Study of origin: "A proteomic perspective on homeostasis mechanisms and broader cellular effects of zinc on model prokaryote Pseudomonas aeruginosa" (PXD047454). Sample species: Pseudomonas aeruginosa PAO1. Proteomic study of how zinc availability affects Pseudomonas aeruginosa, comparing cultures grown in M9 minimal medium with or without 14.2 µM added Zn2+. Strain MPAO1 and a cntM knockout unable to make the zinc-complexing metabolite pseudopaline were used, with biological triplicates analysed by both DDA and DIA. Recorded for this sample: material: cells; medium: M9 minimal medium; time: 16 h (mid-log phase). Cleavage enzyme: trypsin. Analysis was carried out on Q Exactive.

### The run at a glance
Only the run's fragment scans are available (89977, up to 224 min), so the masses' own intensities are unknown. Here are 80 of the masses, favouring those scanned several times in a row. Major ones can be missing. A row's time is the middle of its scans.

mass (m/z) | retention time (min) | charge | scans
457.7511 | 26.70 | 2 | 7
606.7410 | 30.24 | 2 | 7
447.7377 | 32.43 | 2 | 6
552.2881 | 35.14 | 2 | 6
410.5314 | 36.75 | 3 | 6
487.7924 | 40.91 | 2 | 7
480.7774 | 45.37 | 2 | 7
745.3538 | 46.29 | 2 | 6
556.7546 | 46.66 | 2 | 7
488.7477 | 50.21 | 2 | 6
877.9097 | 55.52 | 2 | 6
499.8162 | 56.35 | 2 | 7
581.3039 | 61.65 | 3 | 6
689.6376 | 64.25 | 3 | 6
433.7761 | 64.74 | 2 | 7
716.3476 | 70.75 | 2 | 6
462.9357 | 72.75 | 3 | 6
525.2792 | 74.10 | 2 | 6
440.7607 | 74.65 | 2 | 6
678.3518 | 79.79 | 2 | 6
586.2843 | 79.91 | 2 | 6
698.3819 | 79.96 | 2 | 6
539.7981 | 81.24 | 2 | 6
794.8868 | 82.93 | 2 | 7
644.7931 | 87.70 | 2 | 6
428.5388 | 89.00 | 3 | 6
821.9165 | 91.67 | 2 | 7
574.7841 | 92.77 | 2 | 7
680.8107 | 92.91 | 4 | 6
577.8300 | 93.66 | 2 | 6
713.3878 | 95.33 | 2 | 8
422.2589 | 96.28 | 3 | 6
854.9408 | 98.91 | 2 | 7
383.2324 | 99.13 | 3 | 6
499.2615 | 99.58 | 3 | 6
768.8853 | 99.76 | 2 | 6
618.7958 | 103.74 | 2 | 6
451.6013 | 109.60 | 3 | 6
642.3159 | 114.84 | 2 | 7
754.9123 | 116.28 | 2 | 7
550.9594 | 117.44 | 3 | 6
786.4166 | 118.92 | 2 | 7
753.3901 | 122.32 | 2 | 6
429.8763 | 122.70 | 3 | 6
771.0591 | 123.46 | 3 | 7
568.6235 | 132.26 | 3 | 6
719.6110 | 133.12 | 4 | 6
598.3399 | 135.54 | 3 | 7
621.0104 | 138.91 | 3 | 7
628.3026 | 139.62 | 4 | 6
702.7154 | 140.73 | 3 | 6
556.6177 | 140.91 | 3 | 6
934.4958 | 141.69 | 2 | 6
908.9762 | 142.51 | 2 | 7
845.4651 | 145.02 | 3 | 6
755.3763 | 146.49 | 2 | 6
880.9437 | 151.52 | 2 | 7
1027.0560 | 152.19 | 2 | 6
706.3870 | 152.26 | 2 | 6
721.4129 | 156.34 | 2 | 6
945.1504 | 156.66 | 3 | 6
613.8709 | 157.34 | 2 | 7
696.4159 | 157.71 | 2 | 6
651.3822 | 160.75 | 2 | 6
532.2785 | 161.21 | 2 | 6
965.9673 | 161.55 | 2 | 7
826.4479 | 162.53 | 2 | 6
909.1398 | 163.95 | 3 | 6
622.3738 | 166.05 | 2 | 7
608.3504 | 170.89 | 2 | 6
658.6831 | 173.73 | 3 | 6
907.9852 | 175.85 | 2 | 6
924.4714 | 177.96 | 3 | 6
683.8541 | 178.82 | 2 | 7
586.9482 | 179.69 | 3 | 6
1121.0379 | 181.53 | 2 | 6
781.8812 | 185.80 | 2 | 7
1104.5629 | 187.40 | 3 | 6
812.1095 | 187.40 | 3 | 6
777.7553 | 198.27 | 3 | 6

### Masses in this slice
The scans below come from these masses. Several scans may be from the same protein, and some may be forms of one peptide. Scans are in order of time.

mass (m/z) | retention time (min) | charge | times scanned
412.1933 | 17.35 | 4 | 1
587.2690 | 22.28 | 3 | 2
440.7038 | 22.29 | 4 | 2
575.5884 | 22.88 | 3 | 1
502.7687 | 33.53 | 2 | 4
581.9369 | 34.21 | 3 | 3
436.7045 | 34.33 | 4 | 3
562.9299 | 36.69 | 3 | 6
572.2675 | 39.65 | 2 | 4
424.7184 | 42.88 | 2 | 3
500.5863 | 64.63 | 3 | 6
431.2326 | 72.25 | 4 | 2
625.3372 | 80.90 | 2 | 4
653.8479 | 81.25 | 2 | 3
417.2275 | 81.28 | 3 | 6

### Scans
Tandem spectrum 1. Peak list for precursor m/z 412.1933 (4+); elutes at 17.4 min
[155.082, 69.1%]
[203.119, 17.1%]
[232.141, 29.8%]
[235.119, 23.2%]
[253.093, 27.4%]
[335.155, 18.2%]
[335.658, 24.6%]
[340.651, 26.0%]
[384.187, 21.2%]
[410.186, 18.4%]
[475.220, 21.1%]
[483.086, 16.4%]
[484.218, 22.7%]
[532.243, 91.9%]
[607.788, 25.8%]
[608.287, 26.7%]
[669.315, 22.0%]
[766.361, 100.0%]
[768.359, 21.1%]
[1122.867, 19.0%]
Fragment assignments: y2+ (232.141), y5+ (475.220), y6+ (532.243), y7+ (669.315), y7++ (335.155), y8+ (766.361), y12++ (607.788), b12+++ (410.186), internal-HP (235.119), internal-DH (253.093), y12++ M+1 (608.287)
Likeliest peptide: VAM(ox)NPVDHPHGGGEGR, 90%
From: Large ribosomal subunit protein uL2 (rplB, Q9HWD8)

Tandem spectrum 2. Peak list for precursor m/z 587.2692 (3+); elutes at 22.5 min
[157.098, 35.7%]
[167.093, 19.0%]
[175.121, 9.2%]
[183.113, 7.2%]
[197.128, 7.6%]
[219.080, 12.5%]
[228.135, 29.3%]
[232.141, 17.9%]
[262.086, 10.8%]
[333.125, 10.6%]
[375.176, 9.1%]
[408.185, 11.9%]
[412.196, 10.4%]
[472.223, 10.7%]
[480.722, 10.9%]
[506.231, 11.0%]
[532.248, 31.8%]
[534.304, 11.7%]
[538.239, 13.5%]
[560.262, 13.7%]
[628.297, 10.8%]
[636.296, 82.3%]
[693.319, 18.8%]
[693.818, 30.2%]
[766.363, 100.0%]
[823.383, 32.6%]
Fragment assignments: y1+ (175.121), y2+ (232.141), y6+ (532.248), y8+ (823.383), y8++ (412.196), y9++ (480.722), y10++ (538.239), y12++ (636.296), y13++ (693.319), b2+ (157.098), b3+ (228.135), b4+ (375.176), internal-PV (197.128), internal-AM(ox) (219.080), internal-M(ox)N (262.086), internal-AM(ox)N (333.125), y13++ M+1 (693.818)
Likeliest peptide: GVAM(ox)NPVDHPH(cam)GGGEGR, 55% / GVAM(ox)NPVDH(cam)PHGGGEGR, 15%
From: Large ribosomal subunit protein uL2 (rplB, Q9HWD8), if the peptide is right

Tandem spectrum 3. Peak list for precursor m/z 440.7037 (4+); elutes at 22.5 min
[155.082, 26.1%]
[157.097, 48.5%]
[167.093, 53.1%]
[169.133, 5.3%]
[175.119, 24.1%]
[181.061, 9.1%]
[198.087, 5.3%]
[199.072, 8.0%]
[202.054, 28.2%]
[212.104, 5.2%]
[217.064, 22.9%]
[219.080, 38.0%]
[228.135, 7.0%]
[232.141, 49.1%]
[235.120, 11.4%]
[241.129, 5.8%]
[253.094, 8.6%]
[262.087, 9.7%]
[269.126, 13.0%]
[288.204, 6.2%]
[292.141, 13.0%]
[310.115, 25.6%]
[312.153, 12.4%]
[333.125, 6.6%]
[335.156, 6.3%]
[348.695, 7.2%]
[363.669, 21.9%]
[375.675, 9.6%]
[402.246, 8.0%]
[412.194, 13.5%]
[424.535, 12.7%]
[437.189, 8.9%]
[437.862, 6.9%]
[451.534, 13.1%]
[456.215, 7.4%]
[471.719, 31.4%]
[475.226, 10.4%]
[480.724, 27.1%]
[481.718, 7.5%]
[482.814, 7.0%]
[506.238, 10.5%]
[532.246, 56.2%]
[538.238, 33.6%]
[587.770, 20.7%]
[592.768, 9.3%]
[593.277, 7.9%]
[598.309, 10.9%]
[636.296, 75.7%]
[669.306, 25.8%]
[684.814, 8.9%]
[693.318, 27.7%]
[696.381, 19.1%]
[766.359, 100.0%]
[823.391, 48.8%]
Relative to scan 1, the neutral mass is about 114.04 Da heavier. Recurring here: that scan's y2+, y5+, y6+, y7+, y7++ and y8+.
Fragment assignments: y1+ (175.119), y2+ (232.141), y5+ (475.226), y6+ (532.246), y7+ (669.306), y7++ (335.156), y8+ (766.359), y9++ (480.724), y10++ (538.238), y11++ (587.770), y12++ (636.296), y12+++ (424.535), y13++ (693.318), b2+ (157.097), b3+ (228.135), y9-H2O++ (471.719), internal-NP (212.104), internal-AM(ox) (219.080), internal-PH (235.120), internal-M(ox)N (262.087), internal-H(cam)P (292.141), internal-DH(cam) (310.115), internal-PVD (312.153), internal-AM(ox)N (333.125), internal-PVDH(cam) (506.238)
Likeliest peptide: GVAM(ox)NPVDH(cam)PHGGGEGR, 60% / GVAM(ox)NPVDHPH(cam)GGGEGR, 10%
From: Large ribosomal subunit protein uL2 (rplB, Q9HWD8), if the peptide is right

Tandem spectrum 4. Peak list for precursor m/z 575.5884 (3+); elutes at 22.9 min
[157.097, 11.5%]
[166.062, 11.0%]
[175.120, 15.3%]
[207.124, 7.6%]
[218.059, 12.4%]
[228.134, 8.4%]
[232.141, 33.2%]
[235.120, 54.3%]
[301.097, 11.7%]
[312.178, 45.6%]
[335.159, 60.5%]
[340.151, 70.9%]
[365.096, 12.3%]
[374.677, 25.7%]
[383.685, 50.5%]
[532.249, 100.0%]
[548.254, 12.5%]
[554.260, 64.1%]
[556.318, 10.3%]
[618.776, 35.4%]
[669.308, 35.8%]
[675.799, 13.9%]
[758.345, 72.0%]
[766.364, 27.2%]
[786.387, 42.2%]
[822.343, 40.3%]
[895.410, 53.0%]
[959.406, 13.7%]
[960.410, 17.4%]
Compared with scan 1, the neutral mass is about 79.00 Da heavier. Shared peaks include that scan's y2+, y6+, y7+, y7++ and y8+.
Fragment assignments: y1+ (175.120), y2+ (232.141), y6+ (532.249), y7+ (669.308), y7++ (335.159), y8+ (766.364), y8++ (383.685), y12++ (618.776), y13++ (675.799), b2+ (157.097), b3+ (228.134), b8+ (822.343), b9+ (959.406), y8-H2O++ (374.677), b8-CH4SO+ (758.345), b9-CH4SO+ (895.410), precursor-CH4SO+++ (554.260), internal-HP-CO (207.124), internal-HP (235.120)
Likeliest peptide: GVAM(ox)NPVDHPHGGGEGR plus a sodium ion in place of a proton (+21.982 Da), site not determined, 90%
From: Large ribosomal subunit protein uL2 (rplB, Q9HWD8)

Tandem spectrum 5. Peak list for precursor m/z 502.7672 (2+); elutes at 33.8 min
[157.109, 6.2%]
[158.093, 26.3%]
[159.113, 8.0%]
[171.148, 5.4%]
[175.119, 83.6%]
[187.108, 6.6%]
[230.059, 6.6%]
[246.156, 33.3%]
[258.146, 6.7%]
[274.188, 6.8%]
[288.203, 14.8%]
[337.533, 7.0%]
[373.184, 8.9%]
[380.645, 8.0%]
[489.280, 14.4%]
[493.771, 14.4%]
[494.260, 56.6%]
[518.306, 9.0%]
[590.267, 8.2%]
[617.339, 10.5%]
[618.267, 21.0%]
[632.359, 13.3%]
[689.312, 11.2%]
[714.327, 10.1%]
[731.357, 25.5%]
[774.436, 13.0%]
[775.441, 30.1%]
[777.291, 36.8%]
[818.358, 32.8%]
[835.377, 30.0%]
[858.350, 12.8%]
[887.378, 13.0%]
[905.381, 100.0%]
Fragment assignments: y1+ (175.119), y2+ (274.188), y4+ (518.306), y5+ (632.359), b3+ (373.184), b5+ (618.267), b6+ (731.357), y1-H2O+ (157.109), y1-NH3+ (158.093), b6-NH3+ (714.327), precursor-H2O++ (493.771), precursor-NH3++ (494.260)
Likeliest peptide: RTDNMIVR, 99%
From: Large ribosomal subunit protein uL2 (rplB, Q9HWD8)

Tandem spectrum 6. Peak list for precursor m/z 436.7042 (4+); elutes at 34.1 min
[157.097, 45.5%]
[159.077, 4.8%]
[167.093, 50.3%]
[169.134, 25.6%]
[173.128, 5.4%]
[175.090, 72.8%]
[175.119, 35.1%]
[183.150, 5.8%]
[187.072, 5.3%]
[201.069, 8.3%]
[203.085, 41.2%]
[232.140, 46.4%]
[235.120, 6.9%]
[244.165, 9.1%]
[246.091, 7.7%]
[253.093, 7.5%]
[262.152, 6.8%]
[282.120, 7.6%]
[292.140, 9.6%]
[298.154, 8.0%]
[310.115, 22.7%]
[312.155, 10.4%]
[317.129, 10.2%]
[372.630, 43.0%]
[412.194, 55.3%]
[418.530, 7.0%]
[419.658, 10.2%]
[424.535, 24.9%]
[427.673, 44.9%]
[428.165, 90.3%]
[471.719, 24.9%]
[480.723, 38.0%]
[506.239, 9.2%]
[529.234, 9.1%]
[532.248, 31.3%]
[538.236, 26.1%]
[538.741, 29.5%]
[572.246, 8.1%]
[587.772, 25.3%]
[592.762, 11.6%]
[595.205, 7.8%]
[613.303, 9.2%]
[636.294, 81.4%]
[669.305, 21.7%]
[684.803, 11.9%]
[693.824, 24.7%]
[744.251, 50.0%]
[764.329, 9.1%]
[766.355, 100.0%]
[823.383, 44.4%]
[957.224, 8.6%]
Fragment assignments: no assignments
Likeliest peptide: no reliable match

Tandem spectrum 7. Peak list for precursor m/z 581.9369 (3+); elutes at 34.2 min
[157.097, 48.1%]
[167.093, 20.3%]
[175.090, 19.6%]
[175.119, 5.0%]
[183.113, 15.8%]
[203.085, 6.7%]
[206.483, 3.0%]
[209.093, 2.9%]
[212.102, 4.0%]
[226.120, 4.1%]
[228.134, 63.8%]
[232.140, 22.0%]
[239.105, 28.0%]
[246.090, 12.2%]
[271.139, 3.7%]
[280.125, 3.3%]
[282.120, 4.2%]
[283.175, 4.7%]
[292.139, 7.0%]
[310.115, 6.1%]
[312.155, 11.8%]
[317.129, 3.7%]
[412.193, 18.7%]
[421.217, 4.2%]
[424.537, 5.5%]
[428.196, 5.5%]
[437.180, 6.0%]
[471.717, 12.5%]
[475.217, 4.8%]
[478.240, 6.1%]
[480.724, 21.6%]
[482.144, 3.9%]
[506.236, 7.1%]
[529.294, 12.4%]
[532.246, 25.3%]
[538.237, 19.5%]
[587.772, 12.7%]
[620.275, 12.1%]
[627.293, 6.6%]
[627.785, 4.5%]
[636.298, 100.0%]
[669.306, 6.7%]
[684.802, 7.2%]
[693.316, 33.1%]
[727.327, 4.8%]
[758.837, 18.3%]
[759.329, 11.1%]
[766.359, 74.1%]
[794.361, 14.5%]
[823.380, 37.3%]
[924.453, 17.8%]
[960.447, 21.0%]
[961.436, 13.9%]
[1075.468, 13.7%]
Fragment assignments: no assignments
Likeliest peptide: not identified

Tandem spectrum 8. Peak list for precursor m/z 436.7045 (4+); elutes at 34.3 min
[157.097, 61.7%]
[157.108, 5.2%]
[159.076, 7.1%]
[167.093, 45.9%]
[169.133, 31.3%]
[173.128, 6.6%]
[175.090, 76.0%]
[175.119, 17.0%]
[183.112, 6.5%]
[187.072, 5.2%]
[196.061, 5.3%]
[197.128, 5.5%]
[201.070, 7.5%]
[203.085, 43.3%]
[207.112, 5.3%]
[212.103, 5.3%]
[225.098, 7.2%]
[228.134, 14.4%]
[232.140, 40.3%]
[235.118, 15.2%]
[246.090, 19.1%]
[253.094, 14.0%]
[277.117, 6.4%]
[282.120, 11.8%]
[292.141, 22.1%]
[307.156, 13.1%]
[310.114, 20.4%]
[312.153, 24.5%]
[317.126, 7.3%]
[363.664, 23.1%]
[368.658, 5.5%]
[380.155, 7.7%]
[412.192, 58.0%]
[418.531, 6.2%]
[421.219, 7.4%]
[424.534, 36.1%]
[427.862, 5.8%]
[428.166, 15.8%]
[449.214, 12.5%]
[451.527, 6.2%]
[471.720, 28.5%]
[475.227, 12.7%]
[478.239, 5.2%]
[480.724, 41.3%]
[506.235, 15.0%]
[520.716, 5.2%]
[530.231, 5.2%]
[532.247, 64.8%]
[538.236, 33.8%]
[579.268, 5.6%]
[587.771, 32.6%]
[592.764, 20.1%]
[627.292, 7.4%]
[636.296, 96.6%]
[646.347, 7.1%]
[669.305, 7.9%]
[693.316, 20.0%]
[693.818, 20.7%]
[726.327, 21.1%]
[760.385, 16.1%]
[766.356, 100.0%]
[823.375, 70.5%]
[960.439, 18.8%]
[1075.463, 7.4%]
Compared with scan 4, the neutral mass is about 19.05 Da heavier. Recurring here: scan 4's b2+, b3+, y1+, y2+ and y6+.
Fragment assignments: y1+ (175.119), y2+ (232.140), y5+ (475.227), y6+ (532.247), y7+ (726.327), y7++ (363.664), y8+ (823.375), y8++ (412.192), y9+ (960.439), y9++ (480.724), y10+ (1075.463), y10++ (538.236), y11++ (587.771), y12++ (636.296), y12+++ (424.534), y13++ (693.316), b2+ (157.097), b3+ (228.134), y1-H2O+ (157.108), y9-H2O++ (471.720), y12-H2O++ (627.292), b8-H2O+ (766.356), internal-GE-CO (159.076), internal-PV-CO (169.133), internal-AM-CO (175.090), internal-GE (187.072), internal-PV (197.128), internal-AM (203.085), internal-NP (212.103), internal-DH-CO (225.098), internal-HP (235.118), internal-MN (246.090), internal-DH (253.094), internal-PH(cam) (292.141), internal-PVD (312.153), internal-AMN (317.126), internal-PVDH (449.214), y13++ M+1 (693.818)
Likeliest peptide: GVAMNPVDHPH(cam)GGGEGR, 70%
From: Large ribosomal subunit protein uL2 (rplB, Q9HWD8), if the peptide is right

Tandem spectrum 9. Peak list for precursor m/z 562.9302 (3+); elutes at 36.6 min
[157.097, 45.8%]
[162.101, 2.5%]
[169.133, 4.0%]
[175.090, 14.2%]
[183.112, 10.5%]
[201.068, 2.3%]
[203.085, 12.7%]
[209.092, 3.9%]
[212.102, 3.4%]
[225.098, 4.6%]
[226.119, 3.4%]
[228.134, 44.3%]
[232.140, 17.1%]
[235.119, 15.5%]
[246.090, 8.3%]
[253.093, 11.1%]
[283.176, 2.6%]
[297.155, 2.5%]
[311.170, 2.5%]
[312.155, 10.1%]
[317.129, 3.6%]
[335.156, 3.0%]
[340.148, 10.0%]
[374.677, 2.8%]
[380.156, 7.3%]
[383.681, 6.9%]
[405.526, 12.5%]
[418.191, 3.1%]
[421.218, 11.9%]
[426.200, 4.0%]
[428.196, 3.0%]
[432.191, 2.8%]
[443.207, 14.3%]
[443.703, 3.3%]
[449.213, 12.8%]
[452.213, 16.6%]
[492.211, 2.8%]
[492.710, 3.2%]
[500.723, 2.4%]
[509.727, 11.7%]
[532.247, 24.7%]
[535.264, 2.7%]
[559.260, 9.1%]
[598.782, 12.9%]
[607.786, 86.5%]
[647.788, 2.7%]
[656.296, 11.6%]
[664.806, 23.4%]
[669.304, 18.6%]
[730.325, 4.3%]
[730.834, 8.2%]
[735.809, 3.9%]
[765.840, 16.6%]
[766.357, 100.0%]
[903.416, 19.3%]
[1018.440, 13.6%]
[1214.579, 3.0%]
Relative to scan 4, the neutral mass is about 37.97 Da lighter. Recurring here: scan 4's b2+, b3+, y2+, y6+, y7+, y7++, y8+ and y8++.
Fragment assignments: y2+ (232.140), y6+ (532.247), y7+ (669.304), y7++ (335.156), y8+ (766.357), y8++ (383.681), y9+ (903.416), y9++ (452.213), y10+ (1018.440), y10++ (509.727), y11++ (559.260), y12+ (1214.579), y12++ (607.786), y13++ (664.806), y14++ (730.325), y15++ (765.840), b2+ (157.097), b3+ (228.134), y8-H2O++ (374.677), y9-H2O++ (443.207), y9-NH3++ (443.703), y10-H2O++ (500.723), y12-H2O++ (598.782), y13-NH3++ (656.296), internal-AM-CO (175.090), internal-AM (203.085), internal-NP (212.102), internal-DH-CO (225.098), internal-HP (235.119), internal-MN (246.090), internal-DH (253.093), internal-NPV (311.170), internal-PVD (312.155), internal-AMN (317.129), internal-NPVD (426.200), internal-PVDH (449.213)
Likeliest peptide: GVAMNPVDHPHGGGEGR, 99%
From: Large ribosomal subunit protein uL2 (rplB, Q9HWD8)

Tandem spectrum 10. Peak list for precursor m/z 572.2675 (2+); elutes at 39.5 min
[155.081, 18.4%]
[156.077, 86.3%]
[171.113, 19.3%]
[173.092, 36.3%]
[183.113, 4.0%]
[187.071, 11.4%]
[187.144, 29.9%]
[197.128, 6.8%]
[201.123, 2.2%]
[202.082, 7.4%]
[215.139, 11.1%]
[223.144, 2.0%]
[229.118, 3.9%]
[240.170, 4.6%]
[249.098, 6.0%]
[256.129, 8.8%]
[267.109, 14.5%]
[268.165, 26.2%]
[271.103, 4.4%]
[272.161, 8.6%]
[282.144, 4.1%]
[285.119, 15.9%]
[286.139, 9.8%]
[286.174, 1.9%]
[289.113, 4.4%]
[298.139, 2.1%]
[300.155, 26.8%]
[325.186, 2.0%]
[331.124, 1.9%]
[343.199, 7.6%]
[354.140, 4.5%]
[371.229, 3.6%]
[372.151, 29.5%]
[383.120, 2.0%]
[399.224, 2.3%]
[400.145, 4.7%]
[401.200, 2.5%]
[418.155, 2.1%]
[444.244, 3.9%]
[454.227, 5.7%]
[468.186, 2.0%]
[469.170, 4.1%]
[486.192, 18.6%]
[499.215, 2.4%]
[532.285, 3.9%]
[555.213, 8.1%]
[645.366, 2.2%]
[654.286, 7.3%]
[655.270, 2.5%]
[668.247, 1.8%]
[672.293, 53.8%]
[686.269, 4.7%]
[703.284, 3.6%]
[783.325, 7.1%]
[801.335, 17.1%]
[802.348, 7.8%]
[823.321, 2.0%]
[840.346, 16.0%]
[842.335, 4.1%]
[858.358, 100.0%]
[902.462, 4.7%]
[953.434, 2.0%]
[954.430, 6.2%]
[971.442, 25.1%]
Fragment assignments: y1+ (156.077), y2+ (285.119), y3+ (372.151), y4+ (486.192), y6+ (672.293), y7+ (801.335), y8+ (858.358), y9+ (971.442), b2+ (173.092), b3+ (286.174), b4+ (343.199), y2-H2O+ (267.109), y3-H2O+ (354.140), y4-H2O+ (468.186), y4-NH3+ (469.170), y5-H2O+ (555.213), y6-H2O+ (654.286), y6-NH3+ (655.270), y7-H2O+ (783.325), y8-H2O+ (840.346), y9-H2O+ (953.434), b2-H2O+ (155.081), b3-H2O+ (268.165), b4-H2O+ (325.186), b5-H2O+ (454.227), internal-LG (171.113), internal-GE (187.071), internal-TL-CO (187.144), internal-TL-H2O (197.128), internal-EV-CO (201.123), internal-SN (202.082), internal-TL (215.139), internal-EV (229.118), internal-SNS-H2O (271.103), internal-TLG (272.161), internal-LGE-H2O (282.144), internal-GEV (286.139), internal-SNS (289.113), internal-LGE (300.155), internal-NSE (331.124), internal-LGEV (399.224), internal-TLGE (401.200), internal-SNSE (418.155)
Likeliest peptide: ATLGEVSNSEH, 99%
From: Large ribosomal subunit protein uL2 (rplB, Q9HWD8)

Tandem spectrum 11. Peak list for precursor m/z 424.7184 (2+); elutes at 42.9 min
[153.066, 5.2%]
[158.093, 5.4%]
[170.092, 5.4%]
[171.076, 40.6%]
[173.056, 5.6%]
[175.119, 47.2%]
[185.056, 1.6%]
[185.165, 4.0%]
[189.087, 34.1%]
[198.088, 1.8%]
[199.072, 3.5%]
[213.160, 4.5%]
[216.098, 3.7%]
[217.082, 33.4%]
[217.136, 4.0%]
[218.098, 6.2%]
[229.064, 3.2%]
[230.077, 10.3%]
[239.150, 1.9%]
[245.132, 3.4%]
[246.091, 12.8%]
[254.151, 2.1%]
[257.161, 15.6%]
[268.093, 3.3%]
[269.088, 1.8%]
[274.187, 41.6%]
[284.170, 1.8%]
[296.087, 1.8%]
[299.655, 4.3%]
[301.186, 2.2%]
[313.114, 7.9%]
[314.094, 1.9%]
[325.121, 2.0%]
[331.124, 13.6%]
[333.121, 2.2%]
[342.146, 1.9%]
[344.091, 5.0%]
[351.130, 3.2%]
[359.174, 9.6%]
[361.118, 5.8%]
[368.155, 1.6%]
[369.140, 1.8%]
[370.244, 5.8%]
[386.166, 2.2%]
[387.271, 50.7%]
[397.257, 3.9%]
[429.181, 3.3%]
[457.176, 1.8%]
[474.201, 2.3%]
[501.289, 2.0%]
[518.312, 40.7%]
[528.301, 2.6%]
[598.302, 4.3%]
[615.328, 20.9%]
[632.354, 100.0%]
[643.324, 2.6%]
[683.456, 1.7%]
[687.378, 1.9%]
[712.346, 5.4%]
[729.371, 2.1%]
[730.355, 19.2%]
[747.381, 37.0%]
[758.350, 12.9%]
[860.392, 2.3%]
Relative to scan 5, the neutral mass is about 156.10 Da lighter. Recurring here: that scan's y1+, y2+, y4+ and y5+. Shifted by that mass: scan 5's b3+ to 217.082 (b2+ here).
Fragment assignments: y1+ (175.119), y2+ (274.187), y3+ (387.271), y4+ (518.312), y5+ (632.354), y6+ (747.381), b2+ (217.082), b3+ (331.124), y1-NH3+ (158.093), y2-NH3+ (257.161), y3-NH3+ (370.244), y4-NH3+ (501.289), y5-NH3+ (615.328), y6-H2O+ (729.371), y6-NH3+ (730.355), b2-H2O+ (199.072), b3-H2O+ (313.114), a2+ (189.087), internal-IV-CO (185.165), internal-IV (213.160), internal-MI-CO (217.136), internal-DN (230.077), internal-MI (245.132), internal-NM (246.091), internal-NMI (359.174), internal-DNM (361.118), internal-DNMI (474.201)
Likeliest peptide: TDNMIVR, 99%
From: Large ribosomal subunit protein uL2 (rplB, Q9HWD8)

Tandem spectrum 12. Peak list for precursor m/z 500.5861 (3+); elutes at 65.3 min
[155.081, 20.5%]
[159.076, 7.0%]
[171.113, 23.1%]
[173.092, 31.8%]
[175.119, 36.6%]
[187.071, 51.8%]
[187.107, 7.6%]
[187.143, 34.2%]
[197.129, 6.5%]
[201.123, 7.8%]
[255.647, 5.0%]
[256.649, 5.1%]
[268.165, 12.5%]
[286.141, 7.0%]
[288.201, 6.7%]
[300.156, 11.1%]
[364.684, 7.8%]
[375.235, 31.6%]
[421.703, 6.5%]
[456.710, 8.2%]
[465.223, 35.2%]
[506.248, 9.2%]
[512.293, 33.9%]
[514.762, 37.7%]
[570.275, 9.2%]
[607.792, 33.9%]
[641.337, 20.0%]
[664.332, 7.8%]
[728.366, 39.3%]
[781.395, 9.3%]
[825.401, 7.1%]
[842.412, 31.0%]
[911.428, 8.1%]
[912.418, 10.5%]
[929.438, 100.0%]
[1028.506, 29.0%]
Relative to scan 10, this peptide measures about 356.22 Da heavier. Shared peaks include scan 10's b2+. Shifted by that mass: that scan's y1+ to 512.293 (y4+ here), y2+ to 641.337 (y5+ here), y3+ to 728.366 (y6+ here), y4+ to 842.412 (y7+ here), y6+ to 1028.506 (y9+ here).
Fragment assignments: y1+ (175.119), y2+ (288.201), y3+ (375.235), y4+ (512.293), y4++ (256.649), y5+ (641.337), y6+ (728.366), y6++ (364.684), y7+ (842.412), y7++ (421.703), y8+ (929.438), y8++ (465.223), y9+ (1028.506), y9++ (514.762), y11++ (607.792), y12++ (664.332), b2+ (173.092), y8-H2O+ (911.428), y8-NH3+ (912.418), y8-NH3++ (456.710), y9-NH3++ (506.248), y10-H2O++ (570.275), b2-H2O+ (155.081), b3-H2O+ (268.165), internal-GE-CO (159.076), internal-LG (171.113), internal-GE (187.071), internal-VS (187.107), internal-SL (201.123), internal-GEV (286.141), internal-LGE (300.156)
Likeliest peptide: ATLGEVSNSEHSLR, 99%
From: Large ribosomal subunit protein uL2 (rplB, Q9HWD8)

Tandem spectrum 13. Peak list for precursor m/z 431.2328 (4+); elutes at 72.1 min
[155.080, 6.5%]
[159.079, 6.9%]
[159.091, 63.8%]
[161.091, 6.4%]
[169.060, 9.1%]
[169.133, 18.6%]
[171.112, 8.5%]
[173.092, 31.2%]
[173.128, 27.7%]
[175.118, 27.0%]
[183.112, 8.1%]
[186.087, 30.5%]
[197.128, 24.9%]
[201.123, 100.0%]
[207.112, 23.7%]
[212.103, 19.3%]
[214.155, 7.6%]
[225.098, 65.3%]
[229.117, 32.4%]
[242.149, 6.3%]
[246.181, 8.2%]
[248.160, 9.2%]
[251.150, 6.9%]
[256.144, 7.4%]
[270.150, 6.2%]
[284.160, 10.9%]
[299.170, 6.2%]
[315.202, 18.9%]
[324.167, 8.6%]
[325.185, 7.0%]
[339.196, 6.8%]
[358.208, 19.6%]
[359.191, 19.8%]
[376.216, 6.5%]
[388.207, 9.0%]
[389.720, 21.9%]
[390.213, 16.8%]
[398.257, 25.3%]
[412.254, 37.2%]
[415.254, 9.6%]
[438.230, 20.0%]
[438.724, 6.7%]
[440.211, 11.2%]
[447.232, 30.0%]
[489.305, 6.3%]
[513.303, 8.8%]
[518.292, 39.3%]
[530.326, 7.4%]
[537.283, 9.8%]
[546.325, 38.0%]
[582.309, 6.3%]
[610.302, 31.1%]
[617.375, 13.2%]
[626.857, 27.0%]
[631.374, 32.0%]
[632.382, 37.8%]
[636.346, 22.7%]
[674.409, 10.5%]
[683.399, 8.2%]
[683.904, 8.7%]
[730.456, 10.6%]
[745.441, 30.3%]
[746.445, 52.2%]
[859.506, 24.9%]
Fragment assignments: y2+ (248.160), y3+ (376.216), y4+ (489.305), y5+ (546.325), b6+ (610.302), b9++ (447.232), y3-H2O+ (358.208), y3-NH3+ (359.191), b9-H2O++ (438.230), b9-NH3++ (438.724), a2+ (161.091), a6+ (582.309), internal-PVS (284.160), internal-GLQ (299.170), imm. W (159.091)
Likeliest peptide: TSAGRHPVSPWGLQTK, 90%
From: Large ribosomal subunit protein uL2 (rplB, Q9HWD8)

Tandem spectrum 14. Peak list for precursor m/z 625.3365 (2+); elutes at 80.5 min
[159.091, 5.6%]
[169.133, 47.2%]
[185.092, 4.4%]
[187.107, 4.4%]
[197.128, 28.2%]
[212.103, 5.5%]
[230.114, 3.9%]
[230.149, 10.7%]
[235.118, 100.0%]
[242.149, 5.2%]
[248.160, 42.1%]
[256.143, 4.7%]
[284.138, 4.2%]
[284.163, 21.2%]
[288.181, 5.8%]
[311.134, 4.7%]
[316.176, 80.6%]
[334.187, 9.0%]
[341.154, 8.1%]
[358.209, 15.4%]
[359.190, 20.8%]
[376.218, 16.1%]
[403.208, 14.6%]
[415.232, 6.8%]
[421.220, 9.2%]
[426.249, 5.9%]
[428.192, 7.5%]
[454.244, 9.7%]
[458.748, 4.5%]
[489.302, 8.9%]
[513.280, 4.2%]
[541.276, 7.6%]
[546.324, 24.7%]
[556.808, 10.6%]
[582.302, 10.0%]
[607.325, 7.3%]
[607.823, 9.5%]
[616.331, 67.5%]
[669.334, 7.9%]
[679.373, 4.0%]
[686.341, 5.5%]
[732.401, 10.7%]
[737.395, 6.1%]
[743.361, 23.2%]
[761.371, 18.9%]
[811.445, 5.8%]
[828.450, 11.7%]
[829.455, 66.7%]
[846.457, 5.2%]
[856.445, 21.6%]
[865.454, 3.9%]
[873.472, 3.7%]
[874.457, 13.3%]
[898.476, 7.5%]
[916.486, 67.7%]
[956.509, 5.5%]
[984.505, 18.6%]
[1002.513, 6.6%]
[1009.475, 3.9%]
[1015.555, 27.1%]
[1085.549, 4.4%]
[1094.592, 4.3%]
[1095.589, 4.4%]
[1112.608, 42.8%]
Against scan 13, the neutral mass is about 472.24 Da lighter. Shared peaks include scan 13's y2+, y3+, y4+ and y5+.
Fragment assignments: y2+ (248.160), y3+ (376.218), y4+ (489.302), y5+ (546.324), y6+ (732.401), y7+ (829.455), y7++ (415.232), y8+ (916.486), y8++ (458.748), y9+ (1015.555), y10+ (1112.608), y10++ (556.808), b2+ (235.118), b3+ (334.187), b4+ (421.220), b7+ (761.371), b8+ (874.457), b9+ (1002.513), y2-H2O+ (230.149), y3-H2O+ (358.209), y3-NH3+ (359.190), y7-H2O+ (811.445), y8-H2O+ (898.476), y10-H2O+ (1094.592), y10-NH3+ (1095.589), b3-H2O+ (316.176), b4-H2O+ (403.208), b6-H2O+ (686.341), b7-H2O+ (743.361), b8-H2O+ (856.445), b9-H2O+ (984.505), b10-H2O+ (1085.549), a8+ (846.457), precursor-H2O++ (616.331), internal-PV-CO (169.133), internal-SP (185.092), internal-VS (187.107), internal-PV (197.128), internal-QT-H2O (212.103), internal-QT (230.114), internal-LQ (242.149), internal-PW-CO (256.143), internal-PW (284.138), internal-PVS (284.163), internal-SPWG (428.192), internal-PWGL (454.244), internal-PWGLQ (582.302), imm. W (159.091)
Likeliest peptide: HPVSPWGLQTK, 99%
From: Large ribosomal subunit protein uL2 (rplB, Q9HWD8)

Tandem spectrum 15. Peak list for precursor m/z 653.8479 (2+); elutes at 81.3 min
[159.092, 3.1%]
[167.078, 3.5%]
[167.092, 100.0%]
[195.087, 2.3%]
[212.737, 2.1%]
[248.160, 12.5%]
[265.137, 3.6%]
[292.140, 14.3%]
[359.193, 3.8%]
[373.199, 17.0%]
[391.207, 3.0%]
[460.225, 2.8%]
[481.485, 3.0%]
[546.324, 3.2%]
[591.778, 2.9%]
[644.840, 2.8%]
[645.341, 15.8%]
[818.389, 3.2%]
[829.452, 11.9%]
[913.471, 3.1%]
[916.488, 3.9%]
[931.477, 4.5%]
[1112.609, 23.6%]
Compared with scan 14, this peptide measures about 57.02 Da heavier. Recurring here: that scan's y2+, y5+, y7+, y8+ and y10+. Shifted by that mass: that scan's b2+ to 292.140, b3+ to 391.207, b7+ to 818.389, b8+ to 931.477.
Fragment assignments: y2+ (248.160), y5+ (546.324), y7+ (829.452), y8+ (916.488), y10+ (1112.609), b2+ (292.140), b3+ (391.207), b7+ (818.389), b8+ (931.477), y3-NH3+ (359.193), b3-H2O+ (373.199), b4-H2O+ (460.225), b8-H2O+ (913.471), a1+ (167.092), precursor-H2O++ (644.840), precursor-NH3++ (645.341), imm. W (159.092)
Likeliest peptide: H(cam)PVSPWGLQTK, 85% / (cam)-HPVSPWGLQTK, 5%
From: Large ribosomal subunit protein uL2 (rplB, Q9HWD8)

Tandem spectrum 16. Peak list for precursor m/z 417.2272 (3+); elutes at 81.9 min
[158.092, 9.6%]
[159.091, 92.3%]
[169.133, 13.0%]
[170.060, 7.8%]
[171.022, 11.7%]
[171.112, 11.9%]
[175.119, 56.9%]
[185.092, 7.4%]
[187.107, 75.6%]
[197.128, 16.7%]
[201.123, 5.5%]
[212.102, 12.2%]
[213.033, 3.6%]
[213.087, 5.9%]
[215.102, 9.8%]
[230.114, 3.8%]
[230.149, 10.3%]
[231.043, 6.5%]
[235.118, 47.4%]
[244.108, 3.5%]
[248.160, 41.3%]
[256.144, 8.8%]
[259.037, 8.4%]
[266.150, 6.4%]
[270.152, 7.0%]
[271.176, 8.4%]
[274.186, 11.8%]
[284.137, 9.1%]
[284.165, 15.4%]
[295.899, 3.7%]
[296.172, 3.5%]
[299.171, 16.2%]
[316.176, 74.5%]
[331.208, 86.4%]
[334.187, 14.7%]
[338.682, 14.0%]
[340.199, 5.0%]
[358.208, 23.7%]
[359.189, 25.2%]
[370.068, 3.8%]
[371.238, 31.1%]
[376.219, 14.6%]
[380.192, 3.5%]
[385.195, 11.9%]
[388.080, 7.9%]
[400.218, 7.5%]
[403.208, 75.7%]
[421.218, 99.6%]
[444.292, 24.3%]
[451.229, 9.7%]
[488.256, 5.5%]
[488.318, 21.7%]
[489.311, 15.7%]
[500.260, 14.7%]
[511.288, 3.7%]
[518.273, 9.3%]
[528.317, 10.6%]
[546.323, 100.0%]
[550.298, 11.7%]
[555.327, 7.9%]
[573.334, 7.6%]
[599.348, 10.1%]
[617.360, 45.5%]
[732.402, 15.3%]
The same neutral mass as scan 14, at another charge. Recurring here: that scan's b2+, b3+, b4+, y2+, y3+, y5+ and y6+.
Fragment assignments: y2+ (248.160), y3+ (376.219), y5+ (546.323), y6+ (732.402), b2+ (235.118), b3+ (334.187), b4+ (421.218), b5+ (518.273), y2-H2O+ (230.149), y3-H2O+ (358.208), y3-NH3+ (359.189), y5-H2O+ (528.317), b3-H2O+ (316.176), b4-H2O+ (403.208), b5-H2O+ (500.260), internal-PV-CO (169.133), internal-GL (171.112), internal-SP (185.092), internal-VS (187.107), internal-PV (197.128), internal-QT-H2O (212.102), internal-QT (230.114), internal-WG (244.108), internal-PW-CO (256.144), internal-PW (284.137), internal-GLQ (299.171), internal-GLQT (400.218), imm. W (159.091)
Likeliest peptide: HPVSPWGLQTK, 99%
From: Large ribosomal subunit protein uL2 (rplB, Q9HWD8)

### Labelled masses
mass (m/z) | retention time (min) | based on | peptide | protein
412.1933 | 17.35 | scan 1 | VAM(ox)NPVDHPHGGGEGR | rplB
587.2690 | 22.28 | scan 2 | GVAM(ox)NPVDHPH(cam)GGGEGR (uncertain) | rplB, if the peptide is right
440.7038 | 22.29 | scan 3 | GVAM(ox)NPVDH(cam)PHGGGEGR (uncertain) | rplB, if the peptide is right
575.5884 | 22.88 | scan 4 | GVAM(ox)NPVDHPHGGGEGR with a sodium ion in place of a proton (+21.982 Da) (unlocalised) | rplB
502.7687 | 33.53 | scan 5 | RTDNMIVR | rplB
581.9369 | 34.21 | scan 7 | unknown | -
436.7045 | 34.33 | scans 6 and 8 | GVAMNPVDHPH(cam)GGGEGR (uncertain) | rplB, if the peptide is right
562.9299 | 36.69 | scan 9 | GVAMNPVDHPHGGGEGR | rplB
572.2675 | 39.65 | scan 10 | ATLGEVSNSEH | rplB
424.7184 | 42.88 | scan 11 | TDNMIVR | rplB
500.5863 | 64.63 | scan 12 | ATLGEVSNSEHSLR | rplB
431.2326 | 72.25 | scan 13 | TSAGRHPVSPWGLQTK | rplB
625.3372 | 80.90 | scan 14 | HPVSPWGLQTK | rplB
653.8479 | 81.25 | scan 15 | H(cam)PVSPWGLQTK (site uncertain) | rplB
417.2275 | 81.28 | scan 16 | HPVSPWGLQTK | rplB

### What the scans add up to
- Scans 1, 4, 5, 9, 10, 11, 12, 13, 14, 15 and 16: 8 peptides of Large ribosomal subunit protein uL2 (rplB, Q9HWD8). These scans cover residues 190-203, 222-254 and 263-270 of its 273 residues. Scans 2, 3 and 8 may belong here too.